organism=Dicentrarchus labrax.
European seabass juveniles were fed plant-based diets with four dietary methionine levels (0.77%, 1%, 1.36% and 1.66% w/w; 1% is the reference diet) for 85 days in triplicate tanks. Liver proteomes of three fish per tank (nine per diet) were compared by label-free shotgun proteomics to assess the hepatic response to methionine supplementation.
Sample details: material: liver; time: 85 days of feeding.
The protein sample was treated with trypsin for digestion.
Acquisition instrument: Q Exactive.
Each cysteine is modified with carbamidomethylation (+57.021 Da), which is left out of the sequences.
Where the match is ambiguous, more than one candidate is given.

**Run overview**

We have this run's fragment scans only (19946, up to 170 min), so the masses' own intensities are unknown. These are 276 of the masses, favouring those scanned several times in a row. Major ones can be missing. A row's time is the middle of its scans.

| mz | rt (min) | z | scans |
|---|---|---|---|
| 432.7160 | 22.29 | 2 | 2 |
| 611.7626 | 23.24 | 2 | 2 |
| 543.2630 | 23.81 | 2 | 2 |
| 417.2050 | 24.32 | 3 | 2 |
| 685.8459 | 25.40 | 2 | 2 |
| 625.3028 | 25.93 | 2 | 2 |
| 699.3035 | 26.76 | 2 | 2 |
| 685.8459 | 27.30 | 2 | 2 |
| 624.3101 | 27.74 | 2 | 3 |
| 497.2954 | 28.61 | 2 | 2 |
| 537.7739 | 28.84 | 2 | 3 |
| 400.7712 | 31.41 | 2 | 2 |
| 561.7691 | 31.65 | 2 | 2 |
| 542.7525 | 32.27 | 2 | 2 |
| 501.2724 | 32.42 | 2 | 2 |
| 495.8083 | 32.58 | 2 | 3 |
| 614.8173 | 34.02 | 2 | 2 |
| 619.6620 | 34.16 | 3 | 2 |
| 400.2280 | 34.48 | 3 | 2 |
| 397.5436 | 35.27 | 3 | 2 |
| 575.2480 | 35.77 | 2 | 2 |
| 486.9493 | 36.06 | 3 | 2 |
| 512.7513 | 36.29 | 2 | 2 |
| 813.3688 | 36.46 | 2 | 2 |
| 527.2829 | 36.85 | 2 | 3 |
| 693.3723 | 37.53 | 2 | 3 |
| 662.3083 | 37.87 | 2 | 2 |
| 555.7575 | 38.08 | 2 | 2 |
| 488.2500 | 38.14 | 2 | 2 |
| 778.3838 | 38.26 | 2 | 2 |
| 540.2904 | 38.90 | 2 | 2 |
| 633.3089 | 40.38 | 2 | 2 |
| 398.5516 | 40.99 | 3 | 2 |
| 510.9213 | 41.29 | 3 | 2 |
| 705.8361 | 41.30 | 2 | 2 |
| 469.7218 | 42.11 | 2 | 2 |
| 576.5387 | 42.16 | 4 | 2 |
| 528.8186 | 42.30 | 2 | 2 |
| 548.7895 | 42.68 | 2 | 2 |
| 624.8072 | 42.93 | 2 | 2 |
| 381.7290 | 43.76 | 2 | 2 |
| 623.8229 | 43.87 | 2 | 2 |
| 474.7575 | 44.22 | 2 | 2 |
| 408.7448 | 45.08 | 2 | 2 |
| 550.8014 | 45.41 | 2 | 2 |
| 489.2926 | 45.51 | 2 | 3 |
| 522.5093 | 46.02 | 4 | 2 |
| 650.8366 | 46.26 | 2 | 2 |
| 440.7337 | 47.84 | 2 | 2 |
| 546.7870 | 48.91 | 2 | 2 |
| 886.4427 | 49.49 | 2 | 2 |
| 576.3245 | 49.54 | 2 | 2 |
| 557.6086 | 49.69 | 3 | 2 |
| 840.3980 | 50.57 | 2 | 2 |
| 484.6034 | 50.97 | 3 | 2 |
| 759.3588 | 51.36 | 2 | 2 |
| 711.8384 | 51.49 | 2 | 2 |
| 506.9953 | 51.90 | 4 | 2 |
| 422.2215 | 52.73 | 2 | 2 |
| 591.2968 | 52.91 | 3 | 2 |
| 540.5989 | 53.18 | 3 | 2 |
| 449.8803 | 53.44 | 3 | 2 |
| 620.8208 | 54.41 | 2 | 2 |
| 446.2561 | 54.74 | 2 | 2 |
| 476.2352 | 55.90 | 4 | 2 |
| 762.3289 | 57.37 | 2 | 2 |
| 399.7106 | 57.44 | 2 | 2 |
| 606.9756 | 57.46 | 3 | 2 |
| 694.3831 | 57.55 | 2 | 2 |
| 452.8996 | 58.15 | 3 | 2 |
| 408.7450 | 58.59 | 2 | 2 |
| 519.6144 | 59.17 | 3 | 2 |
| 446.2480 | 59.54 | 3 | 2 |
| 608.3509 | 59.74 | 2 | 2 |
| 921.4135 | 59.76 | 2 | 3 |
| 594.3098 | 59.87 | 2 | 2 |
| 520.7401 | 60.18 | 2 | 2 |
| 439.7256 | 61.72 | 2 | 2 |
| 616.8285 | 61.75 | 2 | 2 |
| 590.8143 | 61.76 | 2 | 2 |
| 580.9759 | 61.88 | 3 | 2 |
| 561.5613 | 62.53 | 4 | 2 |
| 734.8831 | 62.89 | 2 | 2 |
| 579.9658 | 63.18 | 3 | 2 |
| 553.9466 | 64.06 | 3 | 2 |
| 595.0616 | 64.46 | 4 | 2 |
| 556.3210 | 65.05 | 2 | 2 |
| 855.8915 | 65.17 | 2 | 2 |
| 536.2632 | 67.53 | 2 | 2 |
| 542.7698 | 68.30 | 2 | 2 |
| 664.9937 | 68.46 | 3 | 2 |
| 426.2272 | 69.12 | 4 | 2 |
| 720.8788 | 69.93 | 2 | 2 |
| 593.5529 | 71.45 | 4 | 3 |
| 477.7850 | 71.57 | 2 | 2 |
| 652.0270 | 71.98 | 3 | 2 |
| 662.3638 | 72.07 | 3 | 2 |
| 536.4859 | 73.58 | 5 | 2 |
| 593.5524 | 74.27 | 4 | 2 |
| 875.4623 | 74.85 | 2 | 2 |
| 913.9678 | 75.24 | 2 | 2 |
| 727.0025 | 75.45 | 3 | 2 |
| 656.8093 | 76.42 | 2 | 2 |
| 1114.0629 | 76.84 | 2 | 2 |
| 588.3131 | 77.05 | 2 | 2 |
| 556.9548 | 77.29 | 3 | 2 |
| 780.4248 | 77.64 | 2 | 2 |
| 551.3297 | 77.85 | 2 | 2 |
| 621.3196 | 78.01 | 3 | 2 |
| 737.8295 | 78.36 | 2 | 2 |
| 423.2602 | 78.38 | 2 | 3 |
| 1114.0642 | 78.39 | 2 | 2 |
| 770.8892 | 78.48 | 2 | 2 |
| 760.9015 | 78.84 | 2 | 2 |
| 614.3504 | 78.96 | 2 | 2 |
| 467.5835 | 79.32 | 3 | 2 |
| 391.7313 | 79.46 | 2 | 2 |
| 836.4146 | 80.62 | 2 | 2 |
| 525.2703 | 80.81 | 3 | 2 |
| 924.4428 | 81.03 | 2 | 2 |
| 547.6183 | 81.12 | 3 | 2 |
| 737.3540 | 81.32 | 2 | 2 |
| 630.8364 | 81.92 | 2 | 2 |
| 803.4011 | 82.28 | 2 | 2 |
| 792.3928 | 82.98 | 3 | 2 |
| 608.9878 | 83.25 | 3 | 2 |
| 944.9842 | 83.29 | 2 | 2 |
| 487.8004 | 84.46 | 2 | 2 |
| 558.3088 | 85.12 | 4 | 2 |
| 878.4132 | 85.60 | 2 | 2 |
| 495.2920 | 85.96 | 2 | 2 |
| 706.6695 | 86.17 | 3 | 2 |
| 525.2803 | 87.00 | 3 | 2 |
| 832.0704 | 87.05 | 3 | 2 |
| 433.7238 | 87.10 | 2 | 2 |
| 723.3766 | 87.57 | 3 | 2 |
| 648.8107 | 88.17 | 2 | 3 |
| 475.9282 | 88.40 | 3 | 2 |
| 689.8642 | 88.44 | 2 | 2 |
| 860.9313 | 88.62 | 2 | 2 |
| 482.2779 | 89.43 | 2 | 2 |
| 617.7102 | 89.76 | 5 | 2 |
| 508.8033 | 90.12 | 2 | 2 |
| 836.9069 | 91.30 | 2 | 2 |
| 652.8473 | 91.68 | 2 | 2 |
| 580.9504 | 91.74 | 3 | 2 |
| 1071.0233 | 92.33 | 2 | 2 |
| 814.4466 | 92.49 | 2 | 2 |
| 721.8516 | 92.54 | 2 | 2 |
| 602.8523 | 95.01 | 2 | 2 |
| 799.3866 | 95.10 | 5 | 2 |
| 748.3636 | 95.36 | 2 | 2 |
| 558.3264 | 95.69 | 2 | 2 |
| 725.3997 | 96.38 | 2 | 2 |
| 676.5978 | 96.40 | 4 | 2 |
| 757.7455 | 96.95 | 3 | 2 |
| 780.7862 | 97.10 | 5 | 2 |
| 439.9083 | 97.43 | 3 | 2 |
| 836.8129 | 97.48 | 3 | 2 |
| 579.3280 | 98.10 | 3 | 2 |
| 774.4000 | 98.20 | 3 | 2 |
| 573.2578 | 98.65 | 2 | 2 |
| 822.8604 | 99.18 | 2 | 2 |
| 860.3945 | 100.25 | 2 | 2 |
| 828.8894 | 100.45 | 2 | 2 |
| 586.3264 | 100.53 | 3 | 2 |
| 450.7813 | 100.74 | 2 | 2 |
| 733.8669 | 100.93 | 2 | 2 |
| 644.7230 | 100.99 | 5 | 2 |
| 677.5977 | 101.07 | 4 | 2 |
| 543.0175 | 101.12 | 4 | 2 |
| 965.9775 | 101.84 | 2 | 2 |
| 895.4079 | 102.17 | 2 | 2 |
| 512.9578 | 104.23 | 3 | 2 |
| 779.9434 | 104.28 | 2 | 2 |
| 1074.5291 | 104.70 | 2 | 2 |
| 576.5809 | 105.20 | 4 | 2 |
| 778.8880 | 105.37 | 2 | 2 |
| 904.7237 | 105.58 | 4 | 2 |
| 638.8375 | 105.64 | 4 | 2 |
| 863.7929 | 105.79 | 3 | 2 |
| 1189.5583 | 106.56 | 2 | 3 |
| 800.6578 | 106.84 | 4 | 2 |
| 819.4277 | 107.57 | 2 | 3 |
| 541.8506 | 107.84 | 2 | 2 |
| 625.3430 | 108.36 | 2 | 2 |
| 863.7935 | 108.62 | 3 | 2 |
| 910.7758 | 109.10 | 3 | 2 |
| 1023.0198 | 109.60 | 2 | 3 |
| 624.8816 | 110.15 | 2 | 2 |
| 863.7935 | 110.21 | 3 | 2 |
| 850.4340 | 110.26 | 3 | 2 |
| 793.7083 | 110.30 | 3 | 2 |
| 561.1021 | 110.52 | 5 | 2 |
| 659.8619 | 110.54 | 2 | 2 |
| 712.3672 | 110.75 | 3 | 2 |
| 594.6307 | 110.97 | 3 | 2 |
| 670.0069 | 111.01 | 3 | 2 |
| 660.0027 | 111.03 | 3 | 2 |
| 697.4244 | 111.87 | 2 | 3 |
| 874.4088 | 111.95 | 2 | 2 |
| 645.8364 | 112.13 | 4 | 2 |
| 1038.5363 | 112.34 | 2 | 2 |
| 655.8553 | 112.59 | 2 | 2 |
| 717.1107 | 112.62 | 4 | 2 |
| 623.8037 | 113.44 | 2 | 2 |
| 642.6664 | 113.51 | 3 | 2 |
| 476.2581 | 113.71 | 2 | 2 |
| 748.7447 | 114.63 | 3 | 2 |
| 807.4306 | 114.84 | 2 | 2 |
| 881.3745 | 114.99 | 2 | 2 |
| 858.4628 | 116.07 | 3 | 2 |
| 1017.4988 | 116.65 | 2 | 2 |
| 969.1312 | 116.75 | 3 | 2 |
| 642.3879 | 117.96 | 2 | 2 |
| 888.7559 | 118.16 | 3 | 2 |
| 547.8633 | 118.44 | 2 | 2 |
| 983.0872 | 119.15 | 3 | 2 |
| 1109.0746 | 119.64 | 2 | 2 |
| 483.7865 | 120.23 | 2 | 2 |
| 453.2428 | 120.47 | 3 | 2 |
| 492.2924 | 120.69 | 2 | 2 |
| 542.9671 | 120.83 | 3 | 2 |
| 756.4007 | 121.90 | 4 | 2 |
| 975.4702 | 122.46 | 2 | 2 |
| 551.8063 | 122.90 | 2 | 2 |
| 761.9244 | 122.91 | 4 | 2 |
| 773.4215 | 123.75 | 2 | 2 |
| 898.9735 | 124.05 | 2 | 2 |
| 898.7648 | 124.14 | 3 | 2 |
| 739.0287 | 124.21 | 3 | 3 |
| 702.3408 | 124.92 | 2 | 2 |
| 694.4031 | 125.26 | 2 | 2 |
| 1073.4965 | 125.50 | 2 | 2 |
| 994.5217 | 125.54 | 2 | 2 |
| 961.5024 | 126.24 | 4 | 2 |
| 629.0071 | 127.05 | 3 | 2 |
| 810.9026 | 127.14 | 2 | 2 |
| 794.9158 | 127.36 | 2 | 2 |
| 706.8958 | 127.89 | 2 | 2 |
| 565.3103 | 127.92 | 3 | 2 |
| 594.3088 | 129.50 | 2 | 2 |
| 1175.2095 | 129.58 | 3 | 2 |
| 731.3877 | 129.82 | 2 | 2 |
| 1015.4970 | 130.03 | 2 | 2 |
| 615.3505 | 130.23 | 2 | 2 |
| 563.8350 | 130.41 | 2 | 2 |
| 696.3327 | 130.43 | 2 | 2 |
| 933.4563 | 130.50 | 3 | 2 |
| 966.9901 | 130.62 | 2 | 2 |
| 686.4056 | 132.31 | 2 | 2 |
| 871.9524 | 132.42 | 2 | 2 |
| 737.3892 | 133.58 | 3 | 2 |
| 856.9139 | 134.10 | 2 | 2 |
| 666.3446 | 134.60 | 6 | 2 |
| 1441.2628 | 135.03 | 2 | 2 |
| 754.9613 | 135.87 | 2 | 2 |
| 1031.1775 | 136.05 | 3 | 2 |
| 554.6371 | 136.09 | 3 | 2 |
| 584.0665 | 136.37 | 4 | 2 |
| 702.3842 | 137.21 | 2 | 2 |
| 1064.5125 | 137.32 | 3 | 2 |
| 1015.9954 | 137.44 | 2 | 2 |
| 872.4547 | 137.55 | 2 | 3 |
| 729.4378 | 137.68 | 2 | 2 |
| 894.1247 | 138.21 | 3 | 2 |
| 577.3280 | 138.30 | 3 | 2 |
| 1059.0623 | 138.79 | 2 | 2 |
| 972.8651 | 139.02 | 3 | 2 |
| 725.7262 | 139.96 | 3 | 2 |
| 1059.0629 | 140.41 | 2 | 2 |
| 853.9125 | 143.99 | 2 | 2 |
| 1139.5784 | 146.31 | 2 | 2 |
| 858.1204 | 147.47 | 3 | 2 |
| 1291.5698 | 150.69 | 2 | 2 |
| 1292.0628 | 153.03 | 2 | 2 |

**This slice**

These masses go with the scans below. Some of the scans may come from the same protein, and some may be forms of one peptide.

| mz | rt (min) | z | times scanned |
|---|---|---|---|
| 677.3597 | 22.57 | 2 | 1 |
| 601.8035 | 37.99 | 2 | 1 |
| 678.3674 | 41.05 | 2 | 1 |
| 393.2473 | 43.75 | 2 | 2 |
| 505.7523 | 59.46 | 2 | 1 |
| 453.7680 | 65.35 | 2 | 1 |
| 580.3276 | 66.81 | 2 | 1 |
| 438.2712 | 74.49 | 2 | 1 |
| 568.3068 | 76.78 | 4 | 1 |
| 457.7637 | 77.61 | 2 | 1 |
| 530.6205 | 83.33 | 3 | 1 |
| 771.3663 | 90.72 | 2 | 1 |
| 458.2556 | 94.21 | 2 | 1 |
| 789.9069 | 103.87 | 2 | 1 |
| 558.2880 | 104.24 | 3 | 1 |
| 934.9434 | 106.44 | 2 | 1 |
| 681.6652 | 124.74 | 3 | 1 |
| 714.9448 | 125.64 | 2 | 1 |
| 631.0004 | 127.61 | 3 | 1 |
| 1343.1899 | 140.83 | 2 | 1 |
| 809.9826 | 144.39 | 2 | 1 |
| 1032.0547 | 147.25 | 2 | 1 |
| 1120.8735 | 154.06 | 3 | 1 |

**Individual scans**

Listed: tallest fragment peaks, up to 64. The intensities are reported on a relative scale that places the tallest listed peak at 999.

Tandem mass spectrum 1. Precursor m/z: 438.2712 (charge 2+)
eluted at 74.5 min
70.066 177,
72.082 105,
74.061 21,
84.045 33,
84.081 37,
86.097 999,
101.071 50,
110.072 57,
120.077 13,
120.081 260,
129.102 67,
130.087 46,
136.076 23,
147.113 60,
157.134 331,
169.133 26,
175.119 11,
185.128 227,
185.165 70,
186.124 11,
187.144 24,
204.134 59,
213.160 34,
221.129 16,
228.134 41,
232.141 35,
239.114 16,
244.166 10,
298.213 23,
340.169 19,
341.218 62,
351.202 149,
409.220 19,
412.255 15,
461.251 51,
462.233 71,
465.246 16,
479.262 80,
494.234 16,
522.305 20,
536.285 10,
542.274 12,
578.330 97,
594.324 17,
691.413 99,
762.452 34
Leading candidate: LALVQFGK, probability 99%
Matched peaks:
mz,ion
72.082,immonium V
84.045,immonium Q-NH3
84.081,immonium K-NH3
86.097,immonium L/I
101.071,immonium Q
120.081,immonium F
129.102,y1-H2O+
130.087,y1-NH3+
147.113,y1+
157.134,a2+
185.128,b2+
185.165,LV-CO internal
186.124,y2-H2O+
204.134,y2+
213.160,LV internal
228.134,VQ internal
298.213,b3+
341.218,LVQ internal
351.202,y3+
412.255,ALVQ internal
461.251,y4-H2O+
462.233,y4-NH3+
479.262,y4+
578.330,y5+
691.413,y6+
762.452,y7+

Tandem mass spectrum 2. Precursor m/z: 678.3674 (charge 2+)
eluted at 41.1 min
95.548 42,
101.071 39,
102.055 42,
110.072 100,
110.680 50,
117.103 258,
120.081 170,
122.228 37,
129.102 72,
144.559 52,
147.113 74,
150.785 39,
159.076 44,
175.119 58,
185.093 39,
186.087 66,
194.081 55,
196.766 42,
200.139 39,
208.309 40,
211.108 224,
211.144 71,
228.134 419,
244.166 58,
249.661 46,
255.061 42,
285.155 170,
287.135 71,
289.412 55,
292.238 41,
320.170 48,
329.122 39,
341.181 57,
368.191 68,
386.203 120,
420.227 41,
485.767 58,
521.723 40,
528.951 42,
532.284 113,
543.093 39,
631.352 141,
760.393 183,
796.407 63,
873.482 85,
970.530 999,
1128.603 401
Leading candidate: VQGTPLEVTQQR, probability 99%
Matched peaks:
mz,ion
101.071,immonium Q
102.055,immonium E
159.076,GT internal
175.119,y1+
186.087,QG internal
200.139,a2+
211.108,b2-NH3+
211.144,PL internal
228.134,b2+
285.155,b3+
287.135,QGT internal
368.191,b4-H2O+
386.203,b4+
485.767,y8++
532.284,y4+
631.352,y5+
760.393,y6+
873.482,y7+
970.530,y8+
1128.603,y10+

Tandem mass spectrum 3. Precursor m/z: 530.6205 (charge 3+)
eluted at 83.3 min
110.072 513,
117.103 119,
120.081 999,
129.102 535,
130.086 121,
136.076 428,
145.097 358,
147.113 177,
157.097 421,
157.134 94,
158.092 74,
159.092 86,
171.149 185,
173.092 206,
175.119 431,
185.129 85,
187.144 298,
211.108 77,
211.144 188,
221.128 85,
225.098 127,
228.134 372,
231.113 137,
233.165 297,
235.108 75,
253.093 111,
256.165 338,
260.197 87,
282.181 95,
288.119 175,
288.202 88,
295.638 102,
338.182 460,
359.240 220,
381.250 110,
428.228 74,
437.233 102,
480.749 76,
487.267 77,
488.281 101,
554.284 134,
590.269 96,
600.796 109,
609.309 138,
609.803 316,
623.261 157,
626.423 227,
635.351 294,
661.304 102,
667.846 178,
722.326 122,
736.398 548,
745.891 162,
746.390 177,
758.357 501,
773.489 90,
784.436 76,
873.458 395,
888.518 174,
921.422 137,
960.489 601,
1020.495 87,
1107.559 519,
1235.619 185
Leading candidate: VGVVQFSHTFEAIR, probability 99%
Matched peaks:
mz,ion
110.072,immonium H
120.081,immonium F
129.102,a2+
157.097,b2+
157.134,AI-CO internal
158.092,y1-NH3+
175.119,y1+
185.129,AI internal
225.098,SH internal
228.134,VQ internal
235.108,FS internal
256.165,b3+
288.202,y2+
359.240,y3+
428.228,y7-H2O++
437.233,y7++
480.749,y8++
488.281,y4+
554.284,y9++
609.309,y10-H2O++
609.803,y10-NH3++
635.351,y5+
667.846,y11++
736.398,y6+
745.891,y13++
746.390,y13++ isotope
873.458,y7+
960.489,y8+
1107.559,y9+
1235.619,y10+

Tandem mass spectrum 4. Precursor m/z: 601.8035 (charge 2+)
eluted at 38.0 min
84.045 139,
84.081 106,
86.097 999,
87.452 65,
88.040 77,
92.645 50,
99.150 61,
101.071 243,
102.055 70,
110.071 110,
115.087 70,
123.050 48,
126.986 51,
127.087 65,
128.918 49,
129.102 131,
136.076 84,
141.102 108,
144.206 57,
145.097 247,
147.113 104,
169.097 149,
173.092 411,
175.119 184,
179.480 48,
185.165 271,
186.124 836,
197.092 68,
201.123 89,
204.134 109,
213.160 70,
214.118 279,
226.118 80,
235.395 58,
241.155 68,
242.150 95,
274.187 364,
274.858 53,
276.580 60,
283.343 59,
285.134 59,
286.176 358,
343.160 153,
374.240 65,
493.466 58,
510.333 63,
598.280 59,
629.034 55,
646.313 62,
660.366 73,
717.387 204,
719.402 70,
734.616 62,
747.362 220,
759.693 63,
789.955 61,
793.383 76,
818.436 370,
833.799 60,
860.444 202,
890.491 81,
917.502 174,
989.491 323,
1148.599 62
Leading candidate: NVELTQEDVR, probability 99%
Matched peaks:
mz,ion
84.045,immonium E-H2O
86.097,immonium L/I
88.040,immonium D
101.071,immonium Q
102.055,immonium E
175.119,y1+
186.124,a2+
197.092,b2-NH3+
214.118,b2+
274.187,y2+
343.160,b3+
646.313,y5+
747.362,y6+
860.444,y7+
989.491,y8+
Likely interfering peptide: TAIVTGANTGIGK, 2+, precursor 601.84. Ions: y1+ 147.113, b2+ 173.092, y2+ 204.134, b3+ 286.176, y4+ 374.240, y7+ 660.366, y8+ 717.387, y9+ 818.436, y10+ 917.502

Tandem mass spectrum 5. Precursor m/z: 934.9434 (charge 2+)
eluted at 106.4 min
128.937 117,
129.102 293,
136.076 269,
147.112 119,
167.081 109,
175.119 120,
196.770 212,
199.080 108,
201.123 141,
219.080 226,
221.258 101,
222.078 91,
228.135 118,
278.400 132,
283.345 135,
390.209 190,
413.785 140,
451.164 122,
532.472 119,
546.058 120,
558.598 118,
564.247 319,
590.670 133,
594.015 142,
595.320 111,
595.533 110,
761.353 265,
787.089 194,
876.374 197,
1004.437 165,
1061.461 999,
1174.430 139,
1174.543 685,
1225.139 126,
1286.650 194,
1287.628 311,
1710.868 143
Leading candidate: SMYSLILGQDNAADQSR, probability 99%
Matched peaks:
mz,ion
136.076,immonium Y
175.119,y1+
201.123,SL internal
219.080,b2+
390.209,y3+
451.164,b4-H2O+
564.247,b5-H2O+
761.353,y7+
876.374,y8+
1004.437,y9+
1061.461,y10+
1174.543,y11+
1287.628,y12+

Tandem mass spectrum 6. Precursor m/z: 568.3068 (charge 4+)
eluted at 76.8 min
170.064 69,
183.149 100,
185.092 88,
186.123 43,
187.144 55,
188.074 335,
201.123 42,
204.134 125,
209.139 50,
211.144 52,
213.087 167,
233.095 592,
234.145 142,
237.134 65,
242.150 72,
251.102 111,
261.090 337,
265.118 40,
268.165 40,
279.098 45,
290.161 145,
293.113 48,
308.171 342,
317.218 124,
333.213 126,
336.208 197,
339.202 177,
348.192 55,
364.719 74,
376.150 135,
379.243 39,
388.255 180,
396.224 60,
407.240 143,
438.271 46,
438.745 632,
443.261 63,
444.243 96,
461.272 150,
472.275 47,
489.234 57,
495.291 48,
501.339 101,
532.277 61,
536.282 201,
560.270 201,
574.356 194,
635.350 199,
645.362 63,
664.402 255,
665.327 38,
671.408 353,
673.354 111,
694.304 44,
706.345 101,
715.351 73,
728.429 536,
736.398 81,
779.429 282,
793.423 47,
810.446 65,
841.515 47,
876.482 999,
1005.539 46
Leading candidate: GIHVEVTGKDYETLGPLQVSK, probability 99%
Matched peaks:
mz,ion
234.145,y2+
268.165,LGP internal
290.161,b3-H2O+
308.171,b3+
333.213,y3+
336.208,y6++
339.202,PLQ internal
364.719,y7++
379.243,a4+
396.224,GPLQ internal
407.240,b4+
438.271,PLQV internal
443.261,y4-H2O+
444.243,y4-NH3+
461.272,y4+
536.282,b5+
574.356,y5+
635.350,b6+
671.408,y6+
706.345,b13-H2O++
715.351,b13++
728.429,y7+
736.398,b7+
793.423,b8+
841.515,y8+

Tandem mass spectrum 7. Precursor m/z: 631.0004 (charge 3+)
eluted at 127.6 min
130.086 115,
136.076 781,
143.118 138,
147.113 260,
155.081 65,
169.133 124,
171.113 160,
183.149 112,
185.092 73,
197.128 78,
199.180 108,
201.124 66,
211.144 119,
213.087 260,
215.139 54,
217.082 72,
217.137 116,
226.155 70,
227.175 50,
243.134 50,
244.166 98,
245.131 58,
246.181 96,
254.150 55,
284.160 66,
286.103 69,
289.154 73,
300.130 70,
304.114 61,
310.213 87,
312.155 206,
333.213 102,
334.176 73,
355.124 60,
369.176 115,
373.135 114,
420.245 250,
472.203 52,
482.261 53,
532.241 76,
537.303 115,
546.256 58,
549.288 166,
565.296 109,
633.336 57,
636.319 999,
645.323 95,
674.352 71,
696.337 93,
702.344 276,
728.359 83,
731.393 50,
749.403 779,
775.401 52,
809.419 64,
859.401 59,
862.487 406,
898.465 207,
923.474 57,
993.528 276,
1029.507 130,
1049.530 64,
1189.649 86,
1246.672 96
Leading candidate: VAYPDVGPVMLLSESSVK, probability 99%
Matched peaks:
mz,ion
130.086,y1-NH3+
136.076,immonium Y
143.118,a2+
147.113,y1+
155.081,GP internal
169.133,PV-CO internal
171.113,b2+
185.092,PD-CO internal
197.128,PV internal
199.180,LL-CO internal
201.124,LS internal
213.087,PD internal
217.082,SE internal
217.137,ML-CO internal
227.175,LL internal
245.131,ML internal
246.181,y2+
254.150,VGP internal
286.103,SES-H2O internal
304.114,SES internal
312.155,PDV internal
333.213,y3+
334.176,b3+
369.176,PDVG internal
420.245,y4+
546.256,b5+
549.288,y5+
565.296,PDVGPV internal
636.319,y6+
645.323,b6+
674.352,a7+
702.344,b7+
731.393,y7-H2O+
749.403,y7+
862.487,y8+
898.465,b9+
993.528,y9+
1029.507,b10+
1189.649,y11+
1246.672,y12+

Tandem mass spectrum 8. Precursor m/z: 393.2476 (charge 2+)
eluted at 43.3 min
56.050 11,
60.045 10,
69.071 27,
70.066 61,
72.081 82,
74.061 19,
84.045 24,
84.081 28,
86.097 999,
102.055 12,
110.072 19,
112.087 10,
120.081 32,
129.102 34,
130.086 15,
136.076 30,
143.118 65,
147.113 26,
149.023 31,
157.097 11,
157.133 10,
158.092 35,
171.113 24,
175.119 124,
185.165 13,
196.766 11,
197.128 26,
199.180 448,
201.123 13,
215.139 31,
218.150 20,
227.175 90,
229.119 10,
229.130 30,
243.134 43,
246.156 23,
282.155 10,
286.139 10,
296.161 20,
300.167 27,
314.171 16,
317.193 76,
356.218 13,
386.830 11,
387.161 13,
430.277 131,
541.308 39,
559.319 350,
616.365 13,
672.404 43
Leading candidate: LIEIAAR, probability 99%
Matched peaks:
mz,ion
84.045,immonium E-H2O
86.097,immonium L/I
102.055,immonium E
112.087,immonium R-NH3
158.092,y1-NH3+
175.119,y1+
199.180,a2+
215.139,IE-CO internal
227.175,b2+
229.130,y2-NH3+
243.134,IE internal
246.156,y2+
296.161,EIA-H2O internal
300.167,y3-NH3+
314.171,EIA internal
317.193,y3+
356.218,b3+
430.277,y4+
541.308,y5-H2O+
559.319,y5+
672.404,y6+

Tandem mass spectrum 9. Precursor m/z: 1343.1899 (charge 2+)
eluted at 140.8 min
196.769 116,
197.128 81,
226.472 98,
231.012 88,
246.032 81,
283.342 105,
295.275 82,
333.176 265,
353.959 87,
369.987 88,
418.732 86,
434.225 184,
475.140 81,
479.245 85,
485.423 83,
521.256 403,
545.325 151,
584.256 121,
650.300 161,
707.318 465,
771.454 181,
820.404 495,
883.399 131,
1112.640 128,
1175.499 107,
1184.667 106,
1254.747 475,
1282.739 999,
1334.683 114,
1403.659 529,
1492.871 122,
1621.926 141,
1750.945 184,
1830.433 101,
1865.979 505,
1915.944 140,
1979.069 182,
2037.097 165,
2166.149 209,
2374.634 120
Leading candidate: MSLLGLRPMLAVPIEEDLGESTGEK, probability 99%
Matched peaks:
mz,ion
197.128,VP internal
333.176,y3+
434.225,y4+
521.256,y5+
584.256,PIEED internal
650.300,y6+
707.318,y7+
771.454,b7+
820.404,y8+
1112.640,b10+
1175.499,y11-H2O+
1254.747,a12+
1282.739,b12+
1334.683,p-NH3++
1403.659,y13+
1492.871,b14+
1621.926,b15+
1750.945,b16+
1865.979,b17+
1979.069,b18+

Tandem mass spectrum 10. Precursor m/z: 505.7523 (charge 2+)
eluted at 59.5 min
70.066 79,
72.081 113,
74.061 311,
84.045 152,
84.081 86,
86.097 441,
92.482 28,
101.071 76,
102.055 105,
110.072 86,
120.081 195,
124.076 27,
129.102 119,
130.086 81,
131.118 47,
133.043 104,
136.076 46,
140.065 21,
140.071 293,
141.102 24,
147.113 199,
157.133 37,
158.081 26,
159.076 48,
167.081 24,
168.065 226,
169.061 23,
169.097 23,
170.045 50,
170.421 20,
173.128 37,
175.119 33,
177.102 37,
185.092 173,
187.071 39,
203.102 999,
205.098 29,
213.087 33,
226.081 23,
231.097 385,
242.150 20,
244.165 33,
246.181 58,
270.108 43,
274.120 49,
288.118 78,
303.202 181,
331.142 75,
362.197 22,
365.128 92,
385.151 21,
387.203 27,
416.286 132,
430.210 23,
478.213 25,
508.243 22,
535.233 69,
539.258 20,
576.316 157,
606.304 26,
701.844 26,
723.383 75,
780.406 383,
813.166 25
Leading candidate: TEGFCLGVK, probability 99%
Matched peaks:
mz,ion
72.081,immonium V
74.061,a1+
84.045,immonium E-H2O
84.081,immonium K-NH3
86.097,immonium L/I
102.055,immonium E
120.081,immonium F
129.102,y1-H2O+
130.086,y1-NH3+
133.043,immonium C(cam)
147.113,y1+
159.076,EG-CO internal
169.061,EG-H2O internal
177.102,GF-CO internal
187.071,EG internal
203.102,a2+
205.098,GF internal
213.087,b2-H2O+
231.097,b2+
246.181,y2+
270.108,b3-H2O+
274.120,CL internal
288.118,b3+
303.202,y3+
331.142,CLG internal
362.197,y6++
365.128,GFC internal
416.286,y4+
430.210,CLGV internal
478.213,GFCL internal
576.316,y5+
723.383,y6+
780.406,y7+

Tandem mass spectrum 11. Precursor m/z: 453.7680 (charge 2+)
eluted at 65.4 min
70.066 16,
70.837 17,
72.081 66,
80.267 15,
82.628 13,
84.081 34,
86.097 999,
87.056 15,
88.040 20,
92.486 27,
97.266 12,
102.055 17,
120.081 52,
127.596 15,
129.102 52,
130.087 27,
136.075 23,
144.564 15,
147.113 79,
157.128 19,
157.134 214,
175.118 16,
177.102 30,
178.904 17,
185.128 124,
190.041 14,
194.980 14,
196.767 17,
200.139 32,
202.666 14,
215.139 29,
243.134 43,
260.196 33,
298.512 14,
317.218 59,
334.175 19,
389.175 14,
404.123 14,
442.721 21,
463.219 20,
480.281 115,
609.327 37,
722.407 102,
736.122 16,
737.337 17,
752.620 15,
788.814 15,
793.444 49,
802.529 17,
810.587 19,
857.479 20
Leading candidate: LALEYGIK, probability 99%
Matched peaks:
mz,ion
84.081,immonium K-NH3
86.097,immonium L/I
102.055,immonium E
129.102,y1-H2O+
130.087,y1-NH3+
136.075,immonium Y
147.113,y1+
157.134,a2+
185.128,b2+
215.139,LE-CO internal
243.134,LE internal
260.196,y2+
317.218,y3+
334.175,YGI internal
463.219,LEYG internal
480.281,y4+
609.327,y5+
722.407,y6+
793.444,y7+

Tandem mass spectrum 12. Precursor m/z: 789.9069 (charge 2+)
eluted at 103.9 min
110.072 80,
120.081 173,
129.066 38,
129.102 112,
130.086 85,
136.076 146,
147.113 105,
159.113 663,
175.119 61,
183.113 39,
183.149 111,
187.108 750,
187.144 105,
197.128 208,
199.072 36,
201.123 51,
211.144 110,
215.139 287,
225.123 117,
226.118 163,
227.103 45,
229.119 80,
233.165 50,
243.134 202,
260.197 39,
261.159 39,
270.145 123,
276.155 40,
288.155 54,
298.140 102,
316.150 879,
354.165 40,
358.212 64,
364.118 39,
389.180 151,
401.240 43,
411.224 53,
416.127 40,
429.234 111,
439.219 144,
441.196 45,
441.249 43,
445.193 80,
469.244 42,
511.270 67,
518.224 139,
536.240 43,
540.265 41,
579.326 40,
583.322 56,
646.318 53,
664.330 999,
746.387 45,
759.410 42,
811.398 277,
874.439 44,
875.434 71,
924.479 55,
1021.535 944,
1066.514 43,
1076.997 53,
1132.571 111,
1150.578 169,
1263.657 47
Leading candidate: SVEIEPLFPQYEK, probability 99%
Matched peaks:
mz,ion
120.081,immonium F
129.102,y1-H2O+
130.086,y1-NH3+
136.076,immonium Y
147.113,y1+
159.113,a2+
183.149,PL-CO internal
187.108,b2+
201.123,VE-CO internal
211.144,PL internal
215.139,EI-CO internal
225.123,EI-H2O internal
226.118,PQ internal
227.103,EP internal
229.119,VE internal
233.165,LF-CO internal
243.134,EI internal
261.159,LF internal
276.155,y2+
288.155,a3+
298.140,b3-H2O+
316.150,b3+
358.212,PLF internal
389.180,PQY internal
401.240,a4+
411.224,b4-H2O+
429.234,b4+
439.219,y3+
511.270,y8++
518.224,PQYE internal
540.265,b5-H2O+
583.322,PLFPQ internal
646.318,y5-H2O+
664.330,y5+
746.387,y12++
811.398,y6+
924.479,y7+
1021.535,y8+
1132.571,y9-H2O+
1150.578,y9+
1263.657,y10+

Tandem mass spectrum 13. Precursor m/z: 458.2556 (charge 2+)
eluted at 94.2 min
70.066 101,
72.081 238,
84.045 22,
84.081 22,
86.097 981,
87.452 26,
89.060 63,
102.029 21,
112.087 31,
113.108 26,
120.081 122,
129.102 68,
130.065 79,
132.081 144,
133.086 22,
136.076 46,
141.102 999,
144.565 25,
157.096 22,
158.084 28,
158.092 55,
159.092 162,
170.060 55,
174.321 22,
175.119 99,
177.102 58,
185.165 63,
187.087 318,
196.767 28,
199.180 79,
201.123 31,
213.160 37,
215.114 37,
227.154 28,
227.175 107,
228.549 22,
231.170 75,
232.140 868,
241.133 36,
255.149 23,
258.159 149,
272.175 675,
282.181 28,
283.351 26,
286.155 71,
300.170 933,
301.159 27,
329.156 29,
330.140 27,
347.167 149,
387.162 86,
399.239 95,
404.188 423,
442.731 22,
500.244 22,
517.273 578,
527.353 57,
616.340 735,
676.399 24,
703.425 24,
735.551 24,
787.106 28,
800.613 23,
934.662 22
Leading candidate: LWVLGN(deam)GR, probability 99%
Matched peaks:
mz,ion
72.081,immonium V
86.097,immonium L/I
112.087,immonium R-NH3
158.092,y1-NH3+
159.092,immonium W
175.119,y1+
185.165,VL-CO internal
213.160,VL internal
215.114,y2-NH3+
232.140,y2+
258.159,WV-CO internal
272.175,a2+
286.155,WV internal
300.170,b2+
329.156,y3-H2O+
330.140,y3-NH3+
347.167,y3+
387.162,y4-NH3+
399.239,b3+
404.188,y4+
500.244,y5-NH3+
517.273,y5+
616.340,y6+

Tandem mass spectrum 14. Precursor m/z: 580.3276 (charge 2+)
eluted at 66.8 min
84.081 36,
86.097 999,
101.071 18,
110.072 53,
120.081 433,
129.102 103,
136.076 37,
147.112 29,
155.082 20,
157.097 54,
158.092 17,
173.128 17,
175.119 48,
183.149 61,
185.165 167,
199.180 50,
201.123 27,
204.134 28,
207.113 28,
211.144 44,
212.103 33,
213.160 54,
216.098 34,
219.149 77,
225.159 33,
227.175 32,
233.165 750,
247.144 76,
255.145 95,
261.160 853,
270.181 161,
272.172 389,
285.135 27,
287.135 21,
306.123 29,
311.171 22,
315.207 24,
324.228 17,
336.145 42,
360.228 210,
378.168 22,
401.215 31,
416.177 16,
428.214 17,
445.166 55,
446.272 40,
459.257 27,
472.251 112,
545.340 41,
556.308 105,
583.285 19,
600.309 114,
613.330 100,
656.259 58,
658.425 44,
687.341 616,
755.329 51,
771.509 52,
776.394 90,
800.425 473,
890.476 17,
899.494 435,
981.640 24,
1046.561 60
Leading candidate: IFVISQAEPR, probability 99%
Matched peaks:
mz,ion
86.097,immonium L/I
101.071,immonium Q
120.081,immonium F
158.092,y1-NH3+
173.128,IS-CO internal
175.119,y1+
185.165,VI-CO internal
201.123,IS internal
213.160,VI internal
216.098,SQ internal
219.149,FV-CO internal
233.165,a2+
247.144,FV internal
255.145,y2-NH3+
261.160,b2+
272.172,y2+
287.135,SQA internal
360.228,b3+
401.215,y3+
416.177,SQAE internal
472.251,y4+
583.285,y5-NH3+
600.309,y5+
687.341,y6+
800.425,y7+
899.494,y8+
1046.561,y9+

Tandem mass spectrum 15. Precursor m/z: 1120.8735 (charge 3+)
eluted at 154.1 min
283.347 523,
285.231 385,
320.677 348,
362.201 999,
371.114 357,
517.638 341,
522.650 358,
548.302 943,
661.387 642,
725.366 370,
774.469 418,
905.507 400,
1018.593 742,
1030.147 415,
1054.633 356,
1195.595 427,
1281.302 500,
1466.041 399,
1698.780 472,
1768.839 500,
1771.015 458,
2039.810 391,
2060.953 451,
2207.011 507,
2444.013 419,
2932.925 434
Leading candidate: IACANVLSDLYAMGITECDNMLMLLSVSQK, probability 60%
Matched peaks:
mz,ion
362.201,y3+
548.302,y5+
661.387,y6+
725.366,b7-NH3+
774.469,y7+
905.507,y8+
1018.593,y9+

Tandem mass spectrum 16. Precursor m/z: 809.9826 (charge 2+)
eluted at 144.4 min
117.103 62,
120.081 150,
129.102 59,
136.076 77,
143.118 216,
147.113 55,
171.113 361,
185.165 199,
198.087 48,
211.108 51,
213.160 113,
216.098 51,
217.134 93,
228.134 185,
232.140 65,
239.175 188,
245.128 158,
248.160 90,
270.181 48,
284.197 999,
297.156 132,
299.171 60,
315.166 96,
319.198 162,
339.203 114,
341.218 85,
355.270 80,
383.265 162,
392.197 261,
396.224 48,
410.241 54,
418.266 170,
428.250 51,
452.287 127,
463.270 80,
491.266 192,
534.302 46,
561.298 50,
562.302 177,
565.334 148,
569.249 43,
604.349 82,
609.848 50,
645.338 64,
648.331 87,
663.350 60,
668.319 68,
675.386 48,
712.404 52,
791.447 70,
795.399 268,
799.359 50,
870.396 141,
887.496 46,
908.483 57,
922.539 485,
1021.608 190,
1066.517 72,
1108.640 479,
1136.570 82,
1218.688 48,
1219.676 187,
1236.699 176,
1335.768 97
Leading candidate: GIIVQSVLPFFVATK, probability 99%
Matched peaks:
mz,ion
120.081,immonium F
129.102,y1-H2O+
143.118,a2+
147.113,y1+
171.113,b2+
185.165,IV-CO internal
198.087,QS-H2O internal
213.160,IV internal
216.098,QS internal
217.134,PF-CO internal
228.134,VQ internal
245.128,PF internal
248.160,y2+
284.197,b3+
297.156,VQS-H2O internal
315.166,VQS internal
319.198,y3+
341.218,IVQ internal
355.270,a4+
383.265,b4+
392.197,PFF internal
396.224,y7-H2O++
418.266,y4+
428.250,IVQS internal
491.266,PFFV internal
562.302,PFFVA internal
565.334,y5+
609.848,y11-H2O++
663.350,PFFVAT internal
712.404,y6+
791.447,y7-H2O+
922.539,y8+
1021.608,y9+
1108.640,y10+
1218.688,y11-H2O+
1219.676,y11-NH3+
1236.699,y11+
1335.768,y12+

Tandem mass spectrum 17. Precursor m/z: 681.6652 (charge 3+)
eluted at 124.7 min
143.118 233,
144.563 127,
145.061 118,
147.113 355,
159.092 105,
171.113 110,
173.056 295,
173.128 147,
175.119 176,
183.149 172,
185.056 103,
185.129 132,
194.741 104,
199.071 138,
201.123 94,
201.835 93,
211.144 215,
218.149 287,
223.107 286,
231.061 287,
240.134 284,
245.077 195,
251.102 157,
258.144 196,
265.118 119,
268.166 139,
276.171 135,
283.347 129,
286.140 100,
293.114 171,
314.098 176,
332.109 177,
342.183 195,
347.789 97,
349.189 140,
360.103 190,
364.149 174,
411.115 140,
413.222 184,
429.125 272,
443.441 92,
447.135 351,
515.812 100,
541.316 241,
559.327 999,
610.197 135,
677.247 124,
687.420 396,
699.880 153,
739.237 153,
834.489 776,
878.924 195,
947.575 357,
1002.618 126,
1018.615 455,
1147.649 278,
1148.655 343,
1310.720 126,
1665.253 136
Leading candidate: unidentified

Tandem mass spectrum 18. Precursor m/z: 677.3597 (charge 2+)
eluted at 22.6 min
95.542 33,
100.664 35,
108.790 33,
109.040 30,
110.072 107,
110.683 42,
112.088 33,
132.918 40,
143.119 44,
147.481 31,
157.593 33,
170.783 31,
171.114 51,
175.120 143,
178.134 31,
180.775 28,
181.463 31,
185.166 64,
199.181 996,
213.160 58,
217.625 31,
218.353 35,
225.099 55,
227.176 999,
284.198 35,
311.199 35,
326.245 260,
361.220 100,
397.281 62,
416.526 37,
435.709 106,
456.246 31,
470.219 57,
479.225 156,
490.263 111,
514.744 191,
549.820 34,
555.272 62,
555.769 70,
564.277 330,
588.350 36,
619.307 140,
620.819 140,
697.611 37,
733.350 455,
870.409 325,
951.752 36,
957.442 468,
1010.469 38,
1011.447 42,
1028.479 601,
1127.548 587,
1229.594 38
Leading candidate: IIVASHNEESVR, probability 99%
Matched peaks:
mz,ion
110.072,immonium H
112.088,immonium R-NH3
143.119,VA-CO internal
171.114,VA internal
175.120,y1+
185.166,IV-CO internal
199.181,a2+
213.160,IV internal
225.099,SH internal
227.176,b2+
284.198,IVA internal
326.245,b3+
361.220,y3+
397.281,b4+
435.709,y7++
470.219,y8-H2O++
479.225,y8++
490.263,y4+
514.744,y9++
555.272,y10-H2O++
555.769,y10-NH3++
564.277,y10++
619.307,y5+
620.819,y11++
733.350,y6+
870.409,y7+
957.442,y8+
1010.469,y9-H2O+
1011.447,y9-NH3+
1028.479,y9+
1127.548,y10+

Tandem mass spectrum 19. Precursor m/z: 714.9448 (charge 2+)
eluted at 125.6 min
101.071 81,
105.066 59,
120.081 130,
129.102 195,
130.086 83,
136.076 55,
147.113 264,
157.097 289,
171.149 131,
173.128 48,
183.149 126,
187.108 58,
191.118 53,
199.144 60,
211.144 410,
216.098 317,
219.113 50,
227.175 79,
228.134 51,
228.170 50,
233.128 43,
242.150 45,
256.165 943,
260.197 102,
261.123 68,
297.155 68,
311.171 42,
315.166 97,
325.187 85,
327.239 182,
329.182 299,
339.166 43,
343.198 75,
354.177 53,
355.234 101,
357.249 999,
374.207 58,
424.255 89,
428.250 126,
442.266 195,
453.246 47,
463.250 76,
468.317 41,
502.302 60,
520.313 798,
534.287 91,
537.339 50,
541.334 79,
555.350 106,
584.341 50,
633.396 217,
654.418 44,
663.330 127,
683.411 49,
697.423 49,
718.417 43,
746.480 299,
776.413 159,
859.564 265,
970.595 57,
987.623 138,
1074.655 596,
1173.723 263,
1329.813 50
Leading candidate: VGVVSQLLIYPLK, probability 99%
Matched peaks:
mz,ion
101.071,immonium Q
129.102,a2+
130.086,y1-NH3+
136.076,immonium Y
147.113,y1+
157.097,b2+
171.149,VV-CO internal
183.149,PL-CO internal
187.108,VS internal
199.144,VV internal
211.144,PL internal
227.175,LL internal
228.170,a3+
233.128,YP-CO internal
242.150,QL internal
256.165,b3+
260.197,y2+
261.123,YP internal
297.155,VSQ-H2O internal
315.166,VSQ internal
327.239,a4+
343.198,GVVS internal
355.234,b4+
357.249,y3+
374.207,IYP internal
424.255,b5-H2O+
442.266,b5+
468.317,QLLI internal
502.302,y4-H2O+
520.313,y4+
633.396,y5+
683.411,b7+
746.480,y6+
859.564,y7+
970.595,y8-NH3+
987.623,y8+
1074.655,y9+
1173.723,y10+
1329.813,y12+
Likely interfering peptide: SQLVQQVASINSLLEASQTK, 3+, precursor 715.39. Ions: b2+ 216.098, b3+ 329.182, b4+ 428.250, y4+ 463.250, y5+ 534.287, y6+ 663.330, y7+ 776.413

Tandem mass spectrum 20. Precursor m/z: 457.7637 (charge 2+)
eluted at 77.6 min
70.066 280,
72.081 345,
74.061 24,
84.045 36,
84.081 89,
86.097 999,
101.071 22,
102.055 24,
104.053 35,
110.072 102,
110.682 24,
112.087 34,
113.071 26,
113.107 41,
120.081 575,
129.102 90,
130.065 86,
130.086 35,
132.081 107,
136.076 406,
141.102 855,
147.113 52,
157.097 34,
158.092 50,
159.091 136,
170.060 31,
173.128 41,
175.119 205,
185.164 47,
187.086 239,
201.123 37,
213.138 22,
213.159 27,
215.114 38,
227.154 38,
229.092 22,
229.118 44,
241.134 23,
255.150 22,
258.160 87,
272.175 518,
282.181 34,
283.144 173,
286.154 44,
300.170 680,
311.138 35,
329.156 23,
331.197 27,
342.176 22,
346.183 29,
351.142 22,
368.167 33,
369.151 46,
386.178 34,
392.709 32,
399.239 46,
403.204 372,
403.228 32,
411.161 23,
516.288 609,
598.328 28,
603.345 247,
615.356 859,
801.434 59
Relative to scan 13, the neutral mass is about 0.98 Da lighter. Recurring here: that scan's b2+, b3+ and y1+. Moved by the same mass: scan 13's y3+ to 346.183, y4+ to 403.204, y5+ to 516.288, y6+ to 615.356.
Leading candidate: LWVLGNGR, probability 99%
Matched peaks:
mz,ion
72.081,immonium V
86.097,immonium L/I
112.087,immonium R-NH3
158.092,y1-NH3+
159.091,immonium W
175.119,y1+
185.164,VL-CO internal
213.159,VL internal
215.114,y2-NH3+
229.092,GNG internal
258.160,WV-CO internal
272.175,a2+
286.154,WV internal
300.170,b2+
329.156,y3-NH3+
342.176,LGNG internal
346.183,y3+
386.178,y4-NH3+
392.709,y7-NH3++
399.239,b3+
403.204,y4+
516.288,y5+
598.328,y6-NH3+
615.356,y6+
801.434,y7+

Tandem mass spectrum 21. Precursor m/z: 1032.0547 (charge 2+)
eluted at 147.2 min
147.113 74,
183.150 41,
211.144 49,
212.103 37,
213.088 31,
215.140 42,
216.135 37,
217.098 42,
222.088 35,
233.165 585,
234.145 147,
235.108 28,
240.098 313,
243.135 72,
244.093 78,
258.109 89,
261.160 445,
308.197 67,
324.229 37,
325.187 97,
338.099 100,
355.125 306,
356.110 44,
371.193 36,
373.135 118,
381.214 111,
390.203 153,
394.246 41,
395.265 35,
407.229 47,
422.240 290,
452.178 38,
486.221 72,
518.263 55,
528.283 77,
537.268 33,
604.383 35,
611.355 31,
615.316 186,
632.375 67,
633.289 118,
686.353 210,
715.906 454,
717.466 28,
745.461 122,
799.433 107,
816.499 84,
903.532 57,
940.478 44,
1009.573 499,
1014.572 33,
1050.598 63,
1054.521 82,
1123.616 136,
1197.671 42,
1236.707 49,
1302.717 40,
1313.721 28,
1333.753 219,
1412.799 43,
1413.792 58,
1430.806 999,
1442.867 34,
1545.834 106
Leading candidate: FLEQDPPLNPLLASFFSK, probability 90%
Matched peaks:
mz,ion
147.113,y1+
183.150,PL-CO internal
211.144,PL internal
212.103,NP internal
213.088,DP internal
215.140,LE-CO internal
216.135,y2-H2O+
217.098,SF-H2O internal
233.165,a2+
234.145,y2+
235.108,SF internal
240.098,EQ-H2O internal
243.135,LE internal
244.093,QD internal
258.109,EQ internal
261.160,b2+
308.197,PPL internal
324.229,PLL internal
325.187,PLN internal
355.125,EQD-H2O internal
371.193,LEQ internal
373.135,EQD internal
381.214,y3+
390.203,b3+
395.265,PLLA internal
422.240,PPLN internal
486.221,LEQD internal
518.263,b4+
528.283,y4+
615.316,y5+
632.375,PPLNPL internal
633.289,b5+
686.353,y6+
715.906,y13++
799.433,y7+
940.478,b8+
1009.573,y9+
1054.521,b9+
1123.616,y10+
1236.707,y11+
1333.753,y12+
1412.799,y13-H2O+
1413.792,y13-NH3+
1430.806,y13+
1545.834,y14+

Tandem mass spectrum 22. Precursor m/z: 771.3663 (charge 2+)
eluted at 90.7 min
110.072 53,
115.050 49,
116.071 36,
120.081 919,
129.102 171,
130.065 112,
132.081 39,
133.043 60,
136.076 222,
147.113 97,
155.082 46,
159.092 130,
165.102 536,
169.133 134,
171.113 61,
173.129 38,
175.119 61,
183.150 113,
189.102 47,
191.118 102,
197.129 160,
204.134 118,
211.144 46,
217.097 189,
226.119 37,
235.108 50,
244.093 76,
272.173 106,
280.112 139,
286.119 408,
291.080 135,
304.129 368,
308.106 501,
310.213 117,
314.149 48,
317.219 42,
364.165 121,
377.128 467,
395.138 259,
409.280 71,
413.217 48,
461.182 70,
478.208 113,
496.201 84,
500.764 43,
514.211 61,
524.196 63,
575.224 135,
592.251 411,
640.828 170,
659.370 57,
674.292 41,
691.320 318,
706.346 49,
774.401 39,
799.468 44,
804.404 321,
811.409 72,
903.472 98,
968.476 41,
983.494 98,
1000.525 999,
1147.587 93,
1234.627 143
Leading candidate: FCSFPVLVNNCGK, probability 99%
Matched peaks:
mz,ion
120.081,immonium F
129.102,y1-H2O+
133.043,immonium C(cam)
147.113,y1+
169.133,PV-CO internal
197.129,PV internal
204.134,y2+
217.097,SF-H2O internal
235.108,SF internal
280.112,a2+
308.106,b2+
310.213,PVL internal
364.165,y3+
377.128,b3-H2O+
395.138,b3+
409.280,PVLV internal
461.182,y4-NH3+
478.208,y4+
500.764,y9++
524.196,b4-H2O+
575.224,y5-NH3+
592.251,y5+
674.292,y6-NH3+
691.320,y6+
804.404,y7+
903.472,y8+
983.494,y9-NH3+
1000.525,y9+
1147.587,y10+
1234.627,y11+

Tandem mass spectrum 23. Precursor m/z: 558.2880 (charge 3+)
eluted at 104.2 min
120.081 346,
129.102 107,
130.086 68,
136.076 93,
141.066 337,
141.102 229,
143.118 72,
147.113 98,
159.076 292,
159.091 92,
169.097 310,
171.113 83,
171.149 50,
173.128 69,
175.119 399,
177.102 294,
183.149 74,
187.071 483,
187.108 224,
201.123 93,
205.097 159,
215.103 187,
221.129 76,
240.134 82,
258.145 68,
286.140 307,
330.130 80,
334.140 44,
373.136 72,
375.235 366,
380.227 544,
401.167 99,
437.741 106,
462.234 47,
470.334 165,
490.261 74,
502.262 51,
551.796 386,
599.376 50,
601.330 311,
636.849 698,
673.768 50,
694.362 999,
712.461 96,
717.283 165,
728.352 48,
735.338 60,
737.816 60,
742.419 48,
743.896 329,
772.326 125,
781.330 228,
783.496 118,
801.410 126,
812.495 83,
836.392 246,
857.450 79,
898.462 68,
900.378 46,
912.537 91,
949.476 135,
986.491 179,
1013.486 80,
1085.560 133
Leading candidate: ADVDAVVEDLRDTVR, probability 99%
Matched peaks:
mz,ion
143.118,AV-CO internal
159.076,a2+
171.113,AV internal
173.128,TV-CO internal
175.119,y1+
187.071,b2+
187.108,DV-CO internal
201.123,TV internal
215.103,DV internal
258.145,a3+
286.140,b3+
330.130,DVD internal
375.235,y3+
380.227,y6++
401.167,b4+
437.741,y7++
490.261,y4+
502.262,y8++
551.796,y9++
601.330,y10++
636.849,y11++
694.362,y12++
742.419,y6-NH3+
743.896,y13++
801.410,y14++
857.450,y7-NH3+
986.491,y8-NH3+
1085.560,y9-NH3+

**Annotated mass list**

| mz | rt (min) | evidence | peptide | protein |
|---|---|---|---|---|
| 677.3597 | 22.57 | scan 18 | IIVASHNEESVR | PRODH2 |
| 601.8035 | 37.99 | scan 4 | NVELTQEDVR | snrnp200 |
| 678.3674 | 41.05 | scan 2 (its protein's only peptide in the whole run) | VQGTPLEVTQQR | ndufb3 (rests on one peptide) |
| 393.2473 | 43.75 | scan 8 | LIEIAAR | hnrnpul1 |
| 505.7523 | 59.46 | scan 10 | TEGFCLGVK | PRODH2 |
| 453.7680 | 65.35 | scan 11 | LALEYGIK | small monomeric GTPase (A0A8P4KCF4) |
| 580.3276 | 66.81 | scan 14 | IFVISQAEPR | dars1 |
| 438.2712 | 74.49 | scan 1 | LALVQFGK | Collagen alpha-2(VI) chain (A0A8C4HKA0) |
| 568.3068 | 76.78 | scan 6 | GIHVEVTGKDYETLGPLQVSK | Electron transfer flavoprotein subunit beta (A0A8C4DI77) |
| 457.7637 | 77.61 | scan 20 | LWVLGNGR | hsd17b12b |
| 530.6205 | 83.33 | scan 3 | VGVVQFSHTFEAIR | Collagen alpha-2(VI) chain (A0A8C4HKA0) |
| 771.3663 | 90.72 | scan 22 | FCSFPVLVNNCGK | PRODH2 |
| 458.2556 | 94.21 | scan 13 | LWVLGN(deam)GR | hsd17b12b |
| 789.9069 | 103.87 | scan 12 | SVEIEPLFPQYEK | marc1 |
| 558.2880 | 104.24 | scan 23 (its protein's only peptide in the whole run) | ADVDAVVEDLRDTVR | Selenocysteine lyase (A0A8C4HXP0) (rests on one peptide) |
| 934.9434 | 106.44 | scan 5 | SMYSLILGQDNAADQSR | ER membrane protein complex subunit 3 (A0A8P4KSI0) |
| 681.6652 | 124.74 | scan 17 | unlabelled | - |
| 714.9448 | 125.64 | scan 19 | VGVVSQLLIYPLK | marc1 |
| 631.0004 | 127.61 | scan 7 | VAYPDVGPVMLLSESSVK | marc1 |
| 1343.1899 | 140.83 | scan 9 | MSLLGLRPMLAVPIEEDLGESTGEK | PRODH2 |
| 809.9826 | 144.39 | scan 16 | GIIVQSVLPFFVATK | hsd17b12b |
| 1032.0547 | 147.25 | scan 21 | FLEQDPPLNPLLASFFSK | ppp6r2a |
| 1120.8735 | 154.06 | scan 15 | IACANVLSDLYAMGITECDNMLMLLSVSQK (uncertain) | selenide, water dikinase (A0A8C4E5E9), if the peptide is right |

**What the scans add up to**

- Scans 1 and 3: 2 peptides of Collagen alpha-2(VI) chain (LOC127365708, A0A8C4HKA0). These scans cover residues 675-688 and 891-898 of its 1034 residues.
- Scans 7, 12 and 19: 3 peptides of MOSC domain-containing protein (marc1, A0A8C4NRI8). These scans cover residues 48-60 and 185-215 of its 330 residues.
- Scans 9, 10, 18 and 22: 4 peptides of Proline dehydrogenase (PRODH2, E6ZH40). These scans cover residues 65-77, 119-143, 297-305 and 359-370 of its 462 residues.
- Scans 13, 16 and 20: 2 peptides of Hydroxysteroid (17-beta) dehydrogenase 12b (hsd17b12b, A0A8C4IB38). These scans cover residues 41-48 and 230-244 of its 358 residues.